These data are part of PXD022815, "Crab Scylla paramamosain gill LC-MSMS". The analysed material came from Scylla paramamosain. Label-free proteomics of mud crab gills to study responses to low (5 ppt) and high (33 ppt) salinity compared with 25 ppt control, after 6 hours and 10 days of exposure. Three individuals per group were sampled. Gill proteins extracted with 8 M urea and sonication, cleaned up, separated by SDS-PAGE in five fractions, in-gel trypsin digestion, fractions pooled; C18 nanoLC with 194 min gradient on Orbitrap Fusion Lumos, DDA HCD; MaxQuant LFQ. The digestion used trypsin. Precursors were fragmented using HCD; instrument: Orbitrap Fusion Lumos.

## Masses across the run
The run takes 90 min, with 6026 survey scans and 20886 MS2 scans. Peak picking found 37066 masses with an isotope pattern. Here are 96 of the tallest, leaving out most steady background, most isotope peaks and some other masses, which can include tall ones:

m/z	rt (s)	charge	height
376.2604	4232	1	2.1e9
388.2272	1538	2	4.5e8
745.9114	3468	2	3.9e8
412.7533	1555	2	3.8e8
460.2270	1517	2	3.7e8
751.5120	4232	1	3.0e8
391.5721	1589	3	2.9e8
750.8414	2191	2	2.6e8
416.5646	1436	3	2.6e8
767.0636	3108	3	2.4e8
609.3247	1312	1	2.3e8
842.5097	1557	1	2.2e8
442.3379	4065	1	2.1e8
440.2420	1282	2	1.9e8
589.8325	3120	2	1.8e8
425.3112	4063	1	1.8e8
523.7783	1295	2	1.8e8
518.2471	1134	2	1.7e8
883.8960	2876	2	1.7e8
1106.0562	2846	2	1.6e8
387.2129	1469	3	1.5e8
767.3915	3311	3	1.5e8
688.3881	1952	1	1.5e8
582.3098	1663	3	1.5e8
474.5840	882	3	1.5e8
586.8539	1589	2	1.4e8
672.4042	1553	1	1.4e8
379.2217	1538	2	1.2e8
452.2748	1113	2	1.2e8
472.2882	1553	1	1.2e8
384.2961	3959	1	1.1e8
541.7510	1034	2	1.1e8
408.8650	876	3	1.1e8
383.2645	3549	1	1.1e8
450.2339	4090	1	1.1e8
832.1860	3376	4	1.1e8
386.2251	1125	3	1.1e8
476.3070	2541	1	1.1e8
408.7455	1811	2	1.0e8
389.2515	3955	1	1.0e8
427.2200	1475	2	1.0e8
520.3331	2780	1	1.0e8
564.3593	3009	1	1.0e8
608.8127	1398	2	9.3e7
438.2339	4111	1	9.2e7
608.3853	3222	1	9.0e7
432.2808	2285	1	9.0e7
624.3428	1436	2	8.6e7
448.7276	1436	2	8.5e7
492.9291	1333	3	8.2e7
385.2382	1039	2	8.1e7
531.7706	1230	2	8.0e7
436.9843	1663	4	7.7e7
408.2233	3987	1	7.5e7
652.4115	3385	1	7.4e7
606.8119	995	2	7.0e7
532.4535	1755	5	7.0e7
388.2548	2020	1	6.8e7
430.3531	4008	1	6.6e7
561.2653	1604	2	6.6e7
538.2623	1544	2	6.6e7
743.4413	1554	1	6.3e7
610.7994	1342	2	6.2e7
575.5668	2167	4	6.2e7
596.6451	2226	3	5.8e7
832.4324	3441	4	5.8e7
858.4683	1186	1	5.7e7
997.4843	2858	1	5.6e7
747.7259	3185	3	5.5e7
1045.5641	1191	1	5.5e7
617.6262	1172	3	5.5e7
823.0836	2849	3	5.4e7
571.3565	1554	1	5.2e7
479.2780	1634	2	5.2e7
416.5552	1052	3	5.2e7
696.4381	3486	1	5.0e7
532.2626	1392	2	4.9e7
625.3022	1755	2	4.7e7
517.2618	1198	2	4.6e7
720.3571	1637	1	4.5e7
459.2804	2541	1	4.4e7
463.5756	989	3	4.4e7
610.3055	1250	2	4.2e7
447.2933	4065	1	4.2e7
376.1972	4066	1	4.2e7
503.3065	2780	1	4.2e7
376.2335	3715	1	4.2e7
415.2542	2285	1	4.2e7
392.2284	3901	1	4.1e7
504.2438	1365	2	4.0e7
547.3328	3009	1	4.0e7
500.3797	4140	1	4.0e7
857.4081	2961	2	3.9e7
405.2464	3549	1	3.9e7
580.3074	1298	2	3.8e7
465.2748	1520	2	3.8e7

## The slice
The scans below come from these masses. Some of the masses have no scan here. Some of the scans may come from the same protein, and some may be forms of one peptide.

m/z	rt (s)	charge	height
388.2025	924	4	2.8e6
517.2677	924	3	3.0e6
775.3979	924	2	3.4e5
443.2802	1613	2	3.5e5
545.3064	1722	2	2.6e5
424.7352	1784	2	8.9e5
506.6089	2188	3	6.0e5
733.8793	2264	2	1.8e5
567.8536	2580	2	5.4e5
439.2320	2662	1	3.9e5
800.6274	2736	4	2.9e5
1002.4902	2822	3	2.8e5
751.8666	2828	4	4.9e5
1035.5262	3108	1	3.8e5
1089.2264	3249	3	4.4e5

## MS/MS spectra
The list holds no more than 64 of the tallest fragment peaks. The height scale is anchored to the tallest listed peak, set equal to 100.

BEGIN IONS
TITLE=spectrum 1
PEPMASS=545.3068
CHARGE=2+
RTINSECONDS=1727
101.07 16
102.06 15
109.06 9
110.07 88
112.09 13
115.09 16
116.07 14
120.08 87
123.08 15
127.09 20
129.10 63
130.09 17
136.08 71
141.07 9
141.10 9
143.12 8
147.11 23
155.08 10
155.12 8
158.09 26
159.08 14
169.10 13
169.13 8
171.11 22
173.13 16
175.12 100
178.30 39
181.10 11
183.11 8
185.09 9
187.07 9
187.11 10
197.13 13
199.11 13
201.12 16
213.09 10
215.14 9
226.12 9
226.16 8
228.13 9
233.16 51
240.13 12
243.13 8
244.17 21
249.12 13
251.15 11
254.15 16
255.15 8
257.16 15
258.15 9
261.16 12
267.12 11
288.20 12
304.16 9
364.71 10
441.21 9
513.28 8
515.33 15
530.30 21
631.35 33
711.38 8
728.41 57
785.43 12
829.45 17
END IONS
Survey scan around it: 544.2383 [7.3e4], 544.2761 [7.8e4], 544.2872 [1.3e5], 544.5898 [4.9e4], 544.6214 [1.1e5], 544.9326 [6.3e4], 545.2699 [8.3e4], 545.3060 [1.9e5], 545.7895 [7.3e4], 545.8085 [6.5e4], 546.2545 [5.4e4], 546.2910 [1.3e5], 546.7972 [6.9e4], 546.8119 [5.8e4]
Peaks accounted for: 175.12 -> y(1) +R, 288.20 -> y(2) +I, 530.30 -> y(4) +NQ, 631.35 -> y(5) +T, 728.41 -> y(6) +P, 364.71 -> y(6)²⁺, 829.45 -> y(7) +T, 261.16 -> b(2) +IF, 158.09 -> y(1)-NH3, 513.28 -> y(4)-NH3, 711.38 -> y(6)-NH3, 233.16 -> a(2), 441.21 -> int PTNQ, 101.07 -> imm. Q, 112.09 -> imm. R-NH3, 120.08 -> imm. F
Putative peptide: IFTPTNQIR (prob. 0.99)
Source protein: Ribosome maturation protein SBDS (O3P69_015890, A0AAW0T8Q1)

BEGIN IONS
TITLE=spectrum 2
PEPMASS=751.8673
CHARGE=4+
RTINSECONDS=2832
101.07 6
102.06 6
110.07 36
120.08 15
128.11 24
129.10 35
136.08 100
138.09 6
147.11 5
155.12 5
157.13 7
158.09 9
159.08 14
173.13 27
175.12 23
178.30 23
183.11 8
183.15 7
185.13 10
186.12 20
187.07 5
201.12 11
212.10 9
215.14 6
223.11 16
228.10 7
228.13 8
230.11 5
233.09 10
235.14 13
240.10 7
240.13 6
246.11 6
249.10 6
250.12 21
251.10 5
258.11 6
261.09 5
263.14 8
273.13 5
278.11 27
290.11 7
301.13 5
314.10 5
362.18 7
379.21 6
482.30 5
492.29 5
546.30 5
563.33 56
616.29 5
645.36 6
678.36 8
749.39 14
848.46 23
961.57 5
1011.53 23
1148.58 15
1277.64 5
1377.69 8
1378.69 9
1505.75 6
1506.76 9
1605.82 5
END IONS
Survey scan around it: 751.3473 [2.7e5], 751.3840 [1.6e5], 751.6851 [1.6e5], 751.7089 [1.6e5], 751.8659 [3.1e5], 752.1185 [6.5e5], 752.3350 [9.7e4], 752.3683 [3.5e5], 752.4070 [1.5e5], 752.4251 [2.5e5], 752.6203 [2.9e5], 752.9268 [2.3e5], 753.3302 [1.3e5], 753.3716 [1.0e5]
Peaks accounted for: 175.12 -> y(1) +R, 379.21 -> y(3) +GF, 492.29 -> y(4) +L, 563.33 -> y(5) +A, 678.36 -> y(6) +D, 749.39 -> y(7) +A, 848.46 -> y(8) +V, 1011.53 -> y(9) +Y, 1148.58 -> y(10) +H, 1377.69 -> y(12) +TQ, 1505.75 -> y(13) +Q, 201.12 -> b(2) +VT, 158.09 -> y(1)-NH3, 362.18 -> y(3)-NH3, 546.30 -> y(5)-NH3, 183.11 -> b(2)-H2O, 240.13 -> b(3)-H2O, 173.13 -> a(2), 157.13 -> int AL-CO, 159.08 -> int TG, 185.13 -> int AL, 186.12 -> int GK, 187.07 -> int EG, 212.10 -> int QT-H2O, 223.11 -> int SY-CO, 228.10 -> int TGS-H2O, 228.13 -> int VQ, 230.11 -> int QT, 233.09 -> int SY-H2O, 235.14 -> int YV-CO, 246.11 -> int TGS, 250.12 -> int YN-CO, 251.10 -> int SY, 258.11 -> int ADA, 263.14 -> int YV, 273.13 -> int HY-CO, 278.11 -> int YN, 301.13 -> int HY, 101.07 -> imm. Q, 102.06 -> imm. E, 110.07 -> imm. H, 120.08 -> imm. F, 136.08 -> imm. Y, 1378.69 -> y(12) 13C, 1506.76 -> y(13) 13C
Putative peptide: VTGSYNYVDSEGKVQTQHYVADALGFR (prob. 0.90)
Source protein: Cuticle protein 6 (O3P69_007025, A0AAW0V197)

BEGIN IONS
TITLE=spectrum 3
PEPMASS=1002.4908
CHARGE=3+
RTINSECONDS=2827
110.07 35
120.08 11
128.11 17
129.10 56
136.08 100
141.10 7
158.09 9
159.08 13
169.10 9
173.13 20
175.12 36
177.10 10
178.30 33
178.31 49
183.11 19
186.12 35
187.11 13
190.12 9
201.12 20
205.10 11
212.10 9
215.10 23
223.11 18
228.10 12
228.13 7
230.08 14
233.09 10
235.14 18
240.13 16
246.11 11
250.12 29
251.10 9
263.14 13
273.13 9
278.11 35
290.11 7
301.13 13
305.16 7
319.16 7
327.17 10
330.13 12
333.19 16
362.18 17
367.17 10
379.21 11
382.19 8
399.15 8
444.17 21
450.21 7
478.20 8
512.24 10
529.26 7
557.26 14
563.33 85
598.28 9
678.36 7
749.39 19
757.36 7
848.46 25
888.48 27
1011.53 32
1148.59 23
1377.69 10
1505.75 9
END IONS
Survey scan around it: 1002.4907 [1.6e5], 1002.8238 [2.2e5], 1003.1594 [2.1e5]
Peaks accounted for: 175.12 -> y(1) +R, 379.21 -> y(3) +GF, 563.33 -> y(5) +AL, 678.36 -> y(6) +D, 749.39 -> y(7) +A, 848.46 -> y(8) +V, 1011.53 -> y(9) +Y, 1148.59 -> y(10) +H, 1377.69 -> y(12) +TQ, 1505.75 -> y(13) +Q, 201.12 -> b(2) +VT, 158.09 -> y(1)-NH3, 305.16 -> y(2)-NH3, 362.18 -> y(3)-NH3, 183.11 -> b(2)-H2O, 240.13 -> b(3)-H2O, 327.17 -> b(4)-H2O, 173.13 -> a(2), 159.08 -> int TG, 177.10 -> int GF-CO, 186.12 -> int GK, 187.11 -> int VD-CO, 205.10 -> int GF, 215.10 -> int VD, 223.11 -> int SY-CO, 228.10 -> int TGS-H2O, 228.13 -> int VQ, 233.09 -> int SY-H2O, 235.14 -> int YV-CO, 246.11 -> int TGS, 250.12 -> int YN-CO, 251.10 -> int SY, 263.14 -> int YV, 273.13 -> int HY-CO, 278.11 -> int YN, 301.13 -> int HY, 367.17 -> int TQH, 110.07 -> imm. H, 120.08 -> imm. F, 136.08 -> imm. Y
Putative peptide: VTGSYNYVDSEGKVQTQHYVADALGFR via the M+1 peak (prob. 0.90)
Source protein: Cuticle protein 6 (O3P69_007025, A0AAW0V197)

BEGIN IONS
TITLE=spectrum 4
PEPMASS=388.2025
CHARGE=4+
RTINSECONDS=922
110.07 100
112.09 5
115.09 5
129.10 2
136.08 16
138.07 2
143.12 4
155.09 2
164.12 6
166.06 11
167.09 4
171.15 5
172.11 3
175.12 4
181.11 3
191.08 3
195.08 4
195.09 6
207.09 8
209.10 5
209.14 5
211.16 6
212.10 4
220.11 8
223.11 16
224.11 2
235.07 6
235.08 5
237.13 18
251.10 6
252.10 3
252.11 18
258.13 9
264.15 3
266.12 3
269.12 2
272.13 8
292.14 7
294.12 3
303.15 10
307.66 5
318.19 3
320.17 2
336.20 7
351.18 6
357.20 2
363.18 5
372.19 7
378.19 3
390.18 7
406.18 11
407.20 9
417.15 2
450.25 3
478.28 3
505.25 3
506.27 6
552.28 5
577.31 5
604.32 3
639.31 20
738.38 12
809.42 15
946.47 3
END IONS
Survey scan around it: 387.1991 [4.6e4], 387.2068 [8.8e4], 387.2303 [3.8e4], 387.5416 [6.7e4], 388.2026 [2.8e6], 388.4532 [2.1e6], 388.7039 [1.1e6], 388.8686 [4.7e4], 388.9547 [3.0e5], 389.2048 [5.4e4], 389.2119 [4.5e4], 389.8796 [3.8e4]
Peaks accounted for: 552.28 -> y(4), 639.31 -> y(5) +S, 738.38 -> y(6) +V, 809.42 -> y(7) +A, 946.47 -> y(8) +H, 336.20 -> b(3) +VVH, 450.25 -> b(4) +N, 604.32 -> b(6) +PG, 372.19 -> y(3)-NH3, 318.19 -> b(3)-H2O, 171.15 -> a(2), 167.09 -> int GH-CO, 181.11 -> int HA-CO, 195.09 -> int GH, 209.10 -> int HA, 209.14 -> int VH-CO, 212.10 -> int NP, 223.11 -> int SY-CO, 224.11 -> int HN-CO, 237.13 -> int VH, 251.10 -> int SY, 252.11 -> int HN, 266.12 -> int GHA, 269.12 -> int NPG, 292.14 -> int PGH, 320.17 -> int YR, 351.18 -> int VHN, 363.18 -> int PGHA, 406.18 -> int HNPG, 407.20 -> int SYR, 506.27 -> int VSYR, 110.07 -> imm. H, 112.09 -> imm. R-NH3, 136.08 -> imm. Y
Putative peptide: VVHNPGHAVSYRVD (prob. 0.95)
Source protein: Cuticle protein 6 (O3P69_007025, A0AAW0V197)

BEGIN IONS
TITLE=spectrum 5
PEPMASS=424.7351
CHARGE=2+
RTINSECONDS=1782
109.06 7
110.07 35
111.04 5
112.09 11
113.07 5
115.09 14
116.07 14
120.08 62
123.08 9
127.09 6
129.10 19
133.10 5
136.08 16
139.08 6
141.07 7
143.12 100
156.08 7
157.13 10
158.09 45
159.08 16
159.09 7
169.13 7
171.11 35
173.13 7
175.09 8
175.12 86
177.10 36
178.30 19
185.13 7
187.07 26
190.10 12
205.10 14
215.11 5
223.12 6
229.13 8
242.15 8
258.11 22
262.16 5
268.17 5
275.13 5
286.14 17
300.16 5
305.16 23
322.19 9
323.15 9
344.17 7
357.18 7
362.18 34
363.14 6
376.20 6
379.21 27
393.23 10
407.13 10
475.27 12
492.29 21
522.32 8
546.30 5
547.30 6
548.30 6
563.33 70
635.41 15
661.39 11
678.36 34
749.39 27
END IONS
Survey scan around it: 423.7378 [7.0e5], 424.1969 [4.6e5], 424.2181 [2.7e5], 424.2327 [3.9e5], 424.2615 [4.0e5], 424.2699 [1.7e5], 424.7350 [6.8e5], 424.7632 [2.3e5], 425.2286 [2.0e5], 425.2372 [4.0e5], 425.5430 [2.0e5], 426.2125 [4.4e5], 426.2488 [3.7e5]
Against scan 2, the neutral mass is about 2155.98 Da lighter. Shared peaks include that scan's y(1), y(3), y(4), y(5), y(6) and y(7).
Peaks accounted for: 175.12 -> y(1) +R, 322.19 -> y(2) +F, 379.21 -> y(3) +G, 492.29 -> y(4) +L, 563.33 -> y(5) +A, 678.36 -> y(6) +D, 749.39 -> y(7) +A, 171.11 -> b(2) +VA, 286.14 -> b(3) +D, 357.18 -> b(4) +A, 158.09 -> y(1)-NH3, 305.16 -> y(2)-NH3, 362.18 -> y(3)-NH3, 475.27 -> y(4)-NH3, 546.30 -> y(5)-NH3, 143.12 -> a(2), 157.13 -> int AL-CO, 159.08 -> int AD-CO, 177.10 -> int GF-CO, 185.13 -> int AL, 187.07 -> int AD, 205.10 -> int GF, 242.15 -> int ALG, 258.11 -> int ADA, 300.16 -> int DAL, 112.09 -> imm. R-NH3, 120.08 -> imm. F
Putative peptide: VADALGFR (prob. 0.99)
Source protein: Cuticle protein 6 (O3P69_007025, A0AAW0V197)

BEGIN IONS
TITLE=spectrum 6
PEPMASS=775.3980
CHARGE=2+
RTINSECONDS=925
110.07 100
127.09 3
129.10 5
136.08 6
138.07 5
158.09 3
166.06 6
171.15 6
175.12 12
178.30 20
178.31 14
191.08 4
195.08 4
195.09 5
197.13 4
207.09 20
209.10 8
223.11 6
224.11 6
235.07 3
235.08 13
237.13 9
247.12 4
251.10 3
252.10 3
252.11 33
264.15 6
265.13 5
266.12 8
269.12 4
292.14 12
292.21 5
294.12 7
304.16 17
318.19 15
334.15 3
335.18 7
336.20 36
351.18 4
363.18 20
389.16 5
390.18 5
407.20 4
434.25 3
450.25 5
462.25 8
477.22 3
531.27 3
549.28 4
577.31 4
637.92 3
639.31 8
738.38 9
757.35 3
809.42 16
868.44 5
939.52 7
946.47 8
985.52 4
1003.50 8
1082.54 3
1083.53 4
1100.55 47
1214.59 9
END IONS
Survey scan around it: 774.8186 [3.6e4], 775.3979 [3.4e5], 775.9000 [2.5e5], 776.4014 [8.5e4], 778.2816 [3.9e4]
The same neutral mass as scan 4, at another charge and at about the same time. Recurring here: scan 4's b(3), b(4), y(5), y(6), y(7) and y(8).
Peaks accounted for: 639.31 -> y(5), 738.38 -> y(6) +V, 809.42 -> y(7) +A, 946.47 -> y(8) +H, 1003.50 -> y(9) +G, 1100.55 -> y(10) +P, 1214.59 -> y(11) +N, 336.20 -> b(3) +VVH, 450.25 -> b(4) +N, 1082.54 -> y(10)-H2O, 1083.53 -> y(10)-NH3, 318.19 -> b(3)-H2O, 171.15 -> a(2), 195.09 -> int GH, 209.10 -> int HA, 223.11 -> int SY-CO, 224.11 -> int HN-CO, 237.13 -> int VH, 251.10 -> int SY, 252.11 -> int HN, 266.12 -> int GHA, 269.12 -> int NPG, 292.14 -> int PGH, 351.18 -> int VHN, 363.18 -> int PGHA, 407.20 -> int SYR, 462.25 -> int PGHAV, 549.28 -> int PGHAVS, 110.07 -> imm. H, 136.08 -> imm. Y
Putative peptide: VVHNPGHAVSYRVD (prob. 0.99)
Source protein: Cuticle protein 6 (O3P69_007025, A0AAW0V197)

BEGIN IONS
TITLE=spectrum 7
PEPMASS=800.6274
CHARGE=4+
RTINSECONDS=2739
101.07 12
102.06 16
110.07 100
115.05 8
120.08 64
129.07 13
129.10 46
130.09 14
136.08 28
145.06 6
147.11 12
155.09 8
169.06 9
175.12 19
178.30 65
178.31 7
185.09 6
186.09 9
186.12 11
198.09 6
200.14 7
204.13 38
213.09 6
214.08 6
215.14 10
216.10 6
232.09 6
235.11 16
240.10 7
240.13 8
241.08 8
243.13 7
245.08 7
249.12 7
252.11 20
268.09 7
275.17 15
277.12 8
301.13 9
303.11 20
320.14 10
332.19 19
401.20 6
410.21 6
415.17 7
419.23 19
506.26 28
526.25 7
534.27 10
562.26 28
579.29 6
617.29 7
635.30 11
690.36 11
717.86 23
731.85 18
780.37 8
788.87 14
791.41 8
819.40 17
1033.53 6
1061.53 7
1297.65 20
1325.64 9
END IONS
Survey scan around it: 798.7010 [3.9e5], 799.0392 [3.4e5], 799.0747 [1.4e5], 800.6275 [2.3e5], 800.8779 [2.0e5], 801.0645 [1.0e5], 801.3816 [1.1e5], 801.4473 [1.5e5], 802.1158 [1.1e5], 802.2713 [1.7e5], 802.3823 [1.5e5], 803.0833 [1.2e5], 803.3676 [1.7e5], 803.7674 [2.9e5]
Peaks accounted for: 147.11 -> y(1) +K, 204.13 -> y(2) +G, 275.17 -> y(3) +A, 332.19 -> y(4) +G, 419.23 -> y(5) +S, 506.26 -> y(6) +S, 635.30 -> y(7) +E, 320.14 -> b(2) +M[Dioxidation]R, 562.26 -> b(4) +LE, 690.36 -> b(5) +K, 819.40 -> b(6) +E, 410.21 -> b(6)²⁺, 1061.53 -> b(8) +IE, 1325.64 -> b(10) +TY, 731.85 -> b(11)²⁺ +H, 788.87 -> b(12)²⁺ +N, 526.25 -> b(12)³⁺, 129.10 -> y(1)-H2O, 130.09 -> y(1)-NH3, 186.12 -> y(2)-H2O, 617.29 -> y(7)-H2O, 303.11 -> b(2)-NH3, 401.20 -> b(6)-H2O²⁺, 780.37 -> b(12)-NH3²⁺, 534.27 -> a(4), 791.41 -> a(6), 1033.53 -> a(8), 1297.65 -> a(10), 115.05 -> int GG, 129.07 -> int GA, 145.06 -> int SG, 186.09 -> int GQ, 198.09 -> int SGA-H2O, 214.08 -> int SSG-H2O, 215.14 -> int LE-CO, 216.10 -> int SGA, 232.09 -> int SSG, 243.13 -> int LE, 245.08 -> int ED, 249.12 -> int FE-CO, 252.11 -> int HN, 277.12 -> int FE, 301.13 -> int YH, 415.17 -> int YHN, 101.07 -> imm. Q, 102.06 -> imm. E, 110.07 -> imm. H, 120.08 -> imm. F, 136.08 -> imm. Y
Putative peptide: M[Dioxidation]RLEKEIETYHNLLEGGQEDFESSGAGK (prob. 0.85)
Source protein: Keratin, type I cytoskeletal 9 (KRT9, P35527, Homo sapiens) (or a close relative), a common contaminant

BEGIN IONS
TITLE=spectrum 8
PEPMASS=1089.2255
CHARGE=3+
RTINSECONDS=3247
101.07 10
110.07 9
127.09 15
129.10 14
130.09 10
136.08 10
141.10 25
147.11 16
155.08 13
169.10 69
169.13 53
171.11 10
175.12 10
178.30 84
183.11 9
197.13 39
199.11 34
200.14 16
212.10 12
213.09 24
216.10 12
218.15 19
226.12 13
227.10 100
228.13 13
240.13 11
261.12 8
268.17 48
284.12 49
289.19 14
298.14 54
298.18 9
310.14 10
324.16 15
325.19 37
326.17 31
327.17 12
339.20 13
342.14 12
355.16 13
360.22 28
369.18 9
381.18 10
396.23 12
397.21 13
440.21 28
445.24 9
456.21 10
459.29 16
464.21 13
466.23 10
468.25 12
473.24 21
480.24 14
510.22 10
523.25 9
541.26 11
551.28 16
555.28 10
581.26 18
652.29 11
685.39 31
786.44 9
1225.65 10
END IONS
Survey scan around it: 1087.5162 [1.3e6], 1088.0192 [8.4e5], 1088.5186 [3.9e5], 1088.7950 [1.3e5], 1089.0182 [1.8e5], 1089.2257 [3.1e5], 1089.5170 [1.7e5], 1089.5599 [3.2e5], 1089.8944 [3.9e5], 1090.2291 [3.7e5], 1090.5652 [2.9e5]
Peaks accounted for: 147.11 -> y(1) +K, 218.15 -> y(2) +A, 289.19 -> y(3) +A, 360.22 -> y(4) +A, 459.29 -> y(5) +V, 685.39 -> y(7) +PE, 786.44 -> y(8) +T, 1225.65 -> y(12), 129.10 -> y(1)-H2O, 130.09 -> y(1)-NH3, 200.14 -> y(2)-H2O, 169.10 -> b(2)-H2O, 226.12 -> b(3)-H2O, 327.17 -> b(4)-H2O, 555.28 -> b(6)-NH3, 101.07 -> imm. Q
Putative peptide: VSGTNLPVAPDAPEAPAVAGPEPVQDTPEVAAAK (prob. 0.60)
Source protein: a variant or close relative of Cuticle protein 6 (O3P69_007025, A0AAW0V197), if the peptide is right

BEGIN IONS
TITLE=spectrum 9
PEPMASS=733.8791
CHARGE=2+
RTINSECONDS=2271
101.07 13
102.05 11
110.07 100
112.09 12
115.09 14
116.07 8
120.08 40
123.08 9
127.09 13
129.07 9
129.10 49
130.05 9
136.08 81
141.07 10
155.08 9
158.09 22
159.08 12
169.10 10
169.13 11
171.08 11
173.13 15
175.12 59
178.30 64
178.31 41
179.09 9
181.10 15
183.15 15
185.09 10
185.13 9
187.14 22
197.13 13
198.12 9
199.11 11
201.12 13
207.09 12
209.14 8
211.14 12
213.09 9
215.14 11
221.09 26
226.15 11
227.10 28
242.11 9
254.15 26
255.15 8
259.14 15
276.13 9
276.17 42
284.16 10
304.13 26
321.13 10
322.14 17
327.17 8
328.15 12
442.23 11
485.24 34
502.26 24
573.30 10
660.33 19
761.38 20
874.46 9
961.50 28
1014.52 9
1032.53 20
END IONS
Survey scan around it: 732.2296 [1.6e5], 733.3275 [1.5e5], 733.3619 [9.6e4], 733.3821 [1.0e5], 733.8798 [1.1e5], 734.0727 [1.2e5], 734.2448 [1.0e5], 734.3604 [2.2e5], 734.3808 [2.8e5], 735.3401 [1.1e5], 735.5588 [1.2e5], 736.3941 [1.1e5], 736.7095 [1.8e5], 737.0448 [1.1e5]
Peaks accounted for: 175.12 -> y(1) +R, 276.17 -> y(2) +T, 502.26 -> y(4) +PE, 573.30 -> y(5) +A, 660.33 -> y(6) +S, 761.38 -> y(7) +T, 874.46 -> y(8) +L, 961.50 -> y(9) +S, 1032.53 -> y(10) +A, 221.09 -> b(2) +YG, 322.14 -> b(3) +T, 158.09 -> y(1)-NH3, 259.14 -> y(2)-NH3, 485.24 -> y(4)-NH3, 1014.52 -> y(10)-H2O, 304.13 -> b(3)-H2O, 328.15 -> int PET, 102.05 -> imm. E, 112.09 -> imm. R-NH3, 136.08 -> imm. Y
Putative peptide: YGTLASLTSAPETR (prob. 0.99)
Source protein: Enoyl reductase (ER) domain-containing protein (O3P69_018292, A0AAW0TJ03)

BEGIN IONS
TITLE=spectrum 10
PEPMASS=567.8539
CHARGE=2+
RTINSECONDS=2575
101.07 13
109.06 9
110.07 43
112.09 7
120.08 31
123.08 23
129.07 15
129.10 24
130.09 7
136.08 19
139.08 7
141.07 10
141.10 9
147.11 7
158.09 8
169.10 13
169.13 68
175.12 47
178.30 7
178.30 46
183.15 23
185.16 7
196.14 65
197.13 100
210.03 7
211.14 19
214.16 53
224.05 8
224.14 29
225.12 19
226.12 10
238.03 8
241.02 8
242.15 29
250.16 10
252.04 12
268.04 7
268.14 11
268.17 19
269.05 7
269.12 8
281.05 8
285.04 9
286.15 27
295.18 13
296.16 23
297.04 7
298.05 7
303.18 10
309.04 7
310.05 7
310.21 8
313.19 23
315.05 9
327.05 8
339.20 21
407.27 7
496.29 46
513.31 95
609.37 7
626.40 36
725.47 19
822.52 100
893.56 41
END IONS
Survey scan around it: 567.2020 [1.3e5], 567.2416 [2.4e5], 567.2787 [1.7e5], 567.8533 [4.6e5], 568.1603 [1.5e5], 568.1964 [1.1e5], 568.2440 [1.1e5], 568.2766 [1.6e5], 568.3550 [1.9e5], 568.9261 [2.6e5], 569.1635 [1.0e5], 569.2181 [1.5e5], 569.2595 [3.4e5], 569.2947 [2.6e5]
Peaks accounted for: 175.12 -> y(1) +R, 303.18 -> y(2) +Q, 513.31 -> y(4) +PI, 626.40 -> y(5) +I, 725.47 -> y(6) +V, 822.52 -> y(7) +P, 893.56 -> y(8) +A, 242.15 -> b(2) +QL, 313.19 -> b(3) +A, 158.09 -> y(1)-NH3, 286.15 -> y(2)-NH3, 496.29 -> y(4)-NH3, 609.37 -> y(5)-NH3, 224.14 -> b(2)-H2O, 225.12 -> b(2)-NH3, 295.18 -> b(3)-H2O, 296.16 -> b(3)-NH3, 101.07 -> a(1), 214.16 -> a(2), 141.10 -> int AP-CO, 169.10 -> int AP, 169.13 -> int PV-CO, 183.15 -> int IP-CO, 197.13 -> int PV, 211.14 -> int IP, 268.17 -> int APV, 310.21 -> int PVI, 339.20 -> int PIQ, 407.27 -> int PVIP, 112.09 -> imm. R-NH3
Putative peptide: QLAPVIPIQR (prob. 0.99)
Source protein: Ribosome maturation protein SBDS (O3P69_015890, A0AAW0T8Q1)

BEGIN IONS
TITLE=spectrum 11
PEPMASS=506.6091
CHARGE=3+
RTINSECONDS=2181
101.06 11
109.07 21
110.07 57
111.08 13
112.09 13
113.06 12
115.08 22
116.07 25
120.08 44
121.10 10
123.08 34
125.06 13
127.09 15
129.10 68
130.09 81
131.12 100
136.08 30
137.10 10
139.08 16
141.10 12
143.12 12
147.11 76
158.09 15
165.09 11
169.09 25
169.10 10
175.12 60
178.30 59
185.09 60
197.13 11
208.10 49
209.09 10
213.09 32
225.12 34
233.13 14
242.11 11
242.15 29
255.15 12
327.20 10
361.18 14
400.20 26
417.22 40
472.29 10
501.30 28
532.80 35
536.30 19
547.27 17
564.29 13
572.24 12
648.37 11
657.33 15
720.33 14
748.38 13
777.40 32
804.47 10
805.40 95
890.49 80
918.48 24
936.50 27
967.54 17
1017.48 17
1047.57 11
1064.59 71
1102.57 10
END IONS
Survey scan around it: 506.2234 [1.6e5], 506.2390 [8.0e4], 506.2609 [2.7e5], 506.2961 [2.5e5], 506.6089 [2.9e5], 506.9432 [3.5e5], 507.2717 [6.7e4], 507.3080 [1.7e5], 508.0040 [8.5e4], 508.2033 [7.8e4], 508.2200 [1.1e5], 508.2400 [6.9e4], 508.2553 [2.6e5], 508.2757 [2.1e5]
Peaks accounted for: 147.11 -> y(1) +K, 501.30 -> y(5), 648.37 -> y(6) +F, 804.47 -> y(7) +R, 967.54 -> y(8) +Y, 1064.59 -> y(9) +P, 532.80 -> y(9)²⁺, 242.15 -> b(2) +LQ, 129.10 -> y(1)-H2O, 130.09 -> y(1)-NH3, 1047.57 -> y(9)-NH3, 225.12 -> b(2)-NH3, 242.11 -> int PSG, 417.22 -> int PYR, 564.29 -> int PYRF, 748.38 -> int PYRFPS, 112.09 -> imm. R-NH3, 120.08 -> imm. F, 136.08 -> imm. Y
Putative peptide: LQPDPYRFPSGIK (prob. 0.99)
Source protein: Alpha-galactosidase (O3P69_007808, A0AAW0SGY2)

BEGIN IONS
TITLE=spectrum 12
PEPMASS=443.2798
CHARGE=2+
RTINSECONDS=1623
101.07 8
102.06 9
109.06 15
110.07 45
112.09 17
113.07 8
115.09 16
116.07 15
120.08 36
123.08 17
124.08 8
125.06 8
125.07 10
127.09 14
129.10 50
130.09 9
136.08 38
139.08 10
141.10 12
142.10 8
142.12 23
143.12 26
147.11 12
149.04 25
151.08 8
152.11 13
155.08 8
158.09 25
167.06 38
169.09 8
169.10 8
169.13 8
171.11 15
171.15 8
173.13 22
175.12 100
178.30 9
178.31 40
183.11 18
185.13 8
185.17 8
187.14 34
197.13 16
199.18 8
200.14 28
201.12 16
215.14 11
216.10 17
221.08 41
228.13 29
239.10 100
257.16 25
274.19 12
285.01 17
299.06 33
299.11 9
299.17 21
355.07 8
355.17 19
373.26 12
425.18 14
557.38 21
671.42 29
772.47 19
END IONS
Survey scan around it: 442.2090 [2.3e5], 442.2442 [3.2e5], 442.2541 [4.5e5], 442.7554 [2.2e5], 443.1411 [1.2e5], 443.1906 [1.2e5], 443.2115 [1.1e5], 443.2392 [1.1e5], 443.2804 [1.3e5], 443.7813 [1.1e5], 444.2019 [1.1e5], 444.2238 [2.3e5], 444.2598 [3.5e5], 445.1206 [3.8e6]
Peaks accounted for: 175.12 -> y(1) +R, 274.19 -> y(2) +V, 373.26 -> y(3) +V, 557.38 -> y(5) +IA, 671.42 -> y(6) +N, 772.47 -> y(7) +T, 215.14 -> b(2) +LT, 158.09 -> y(1)-NH3, 257.16 -> y(2)-NH3, 197.13 -> b(2)-H2O, 187.14 -> a(2), 299.17 -> int NIA, 112.09 -> imm. R-NH3
Putative peptide: LTNIAVVR (prob. 0.90)
Source protein: Ribosome maturation protein SBDS (O3P69_015890, A0AAW0T8Q1)

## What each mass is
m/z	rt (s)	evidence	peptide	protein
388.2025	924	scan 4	VVHNPGHAVSYRVD	Cuticle protein 6 (A0AAW0V197)
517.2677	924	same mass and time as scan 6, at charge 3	VVHNPGHAVSYRVD	Cuticle protein 6 (A0AAW0V197)
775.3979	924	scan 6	VVHNPGHAVSYRVD	Cuticle protein 6 (A0AAW0V197)
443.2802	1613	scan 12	LTNIAVVR	Ribosome maturation protein SBDS (A0AAW0T8Q1)
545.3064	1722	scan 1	IFTPTNQIR	Ribosome maturation protein SBDS (A0AAW0T8Q1)
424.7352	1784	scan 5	VADALGFR	Cuticle protein 6 (A0AAW0V197)
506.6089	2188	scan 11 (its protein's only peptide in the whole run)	LQPDPYRFPSGIK	Alpha-galactosidase (A0AAW0SGY2) (rests on one peptide)
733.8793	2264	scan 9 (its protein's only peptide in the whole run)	YGTLASLTSAPETR	Enoyl reductase (ER) domain-containing protein (A0AAW0TJ03) (rests on one peptide)
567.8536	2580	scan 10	QLAPVIPIQR	Ribosome maturation protein SBDS (A0AAW0T8Q1)
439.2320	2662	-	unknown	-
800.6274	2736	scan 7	M[Dioxidation]RLEKEIETYHNLLEGGQEDFESSGAGK	KRT9 of Homo sapiens (or a close relative), a contaminant
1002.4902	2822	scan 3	VTGSYNYVDSEGKVQTQHYVADALGFR via the M+1 peak	Cuticle protein 6 (A0AAW0V197)
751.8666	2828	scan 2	VTGSYNYVDSEGKVQTQHYVADALGFR	Cuticle protein 6 (A0AAW0V197)
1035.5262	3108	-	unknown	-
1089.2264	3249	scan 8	VSGTNLPVAPDAPEAPAVAGPEPVQDTPEVAAAK (uncertain)	a variant or close relative of Cuticle protein 6 (A0AAW0V197), if the peptide is right

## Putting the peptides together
- Scans 1, 10 and 12: 3 peptides of Ribosome maturation protein SBDS (O3P69_015890, A0AAW0T8Q1). These scans cover residues 8-24 and 165-174 of its 255 residues.
- Scans 2, 3, 4, 5 and 6: 3 peptides of Cuticle protein 6 (O3P69_007025, A0AAW0V197). These scans cover residues 101-127 and 244-257 of its 257 residues. Scan 8 may belong here too.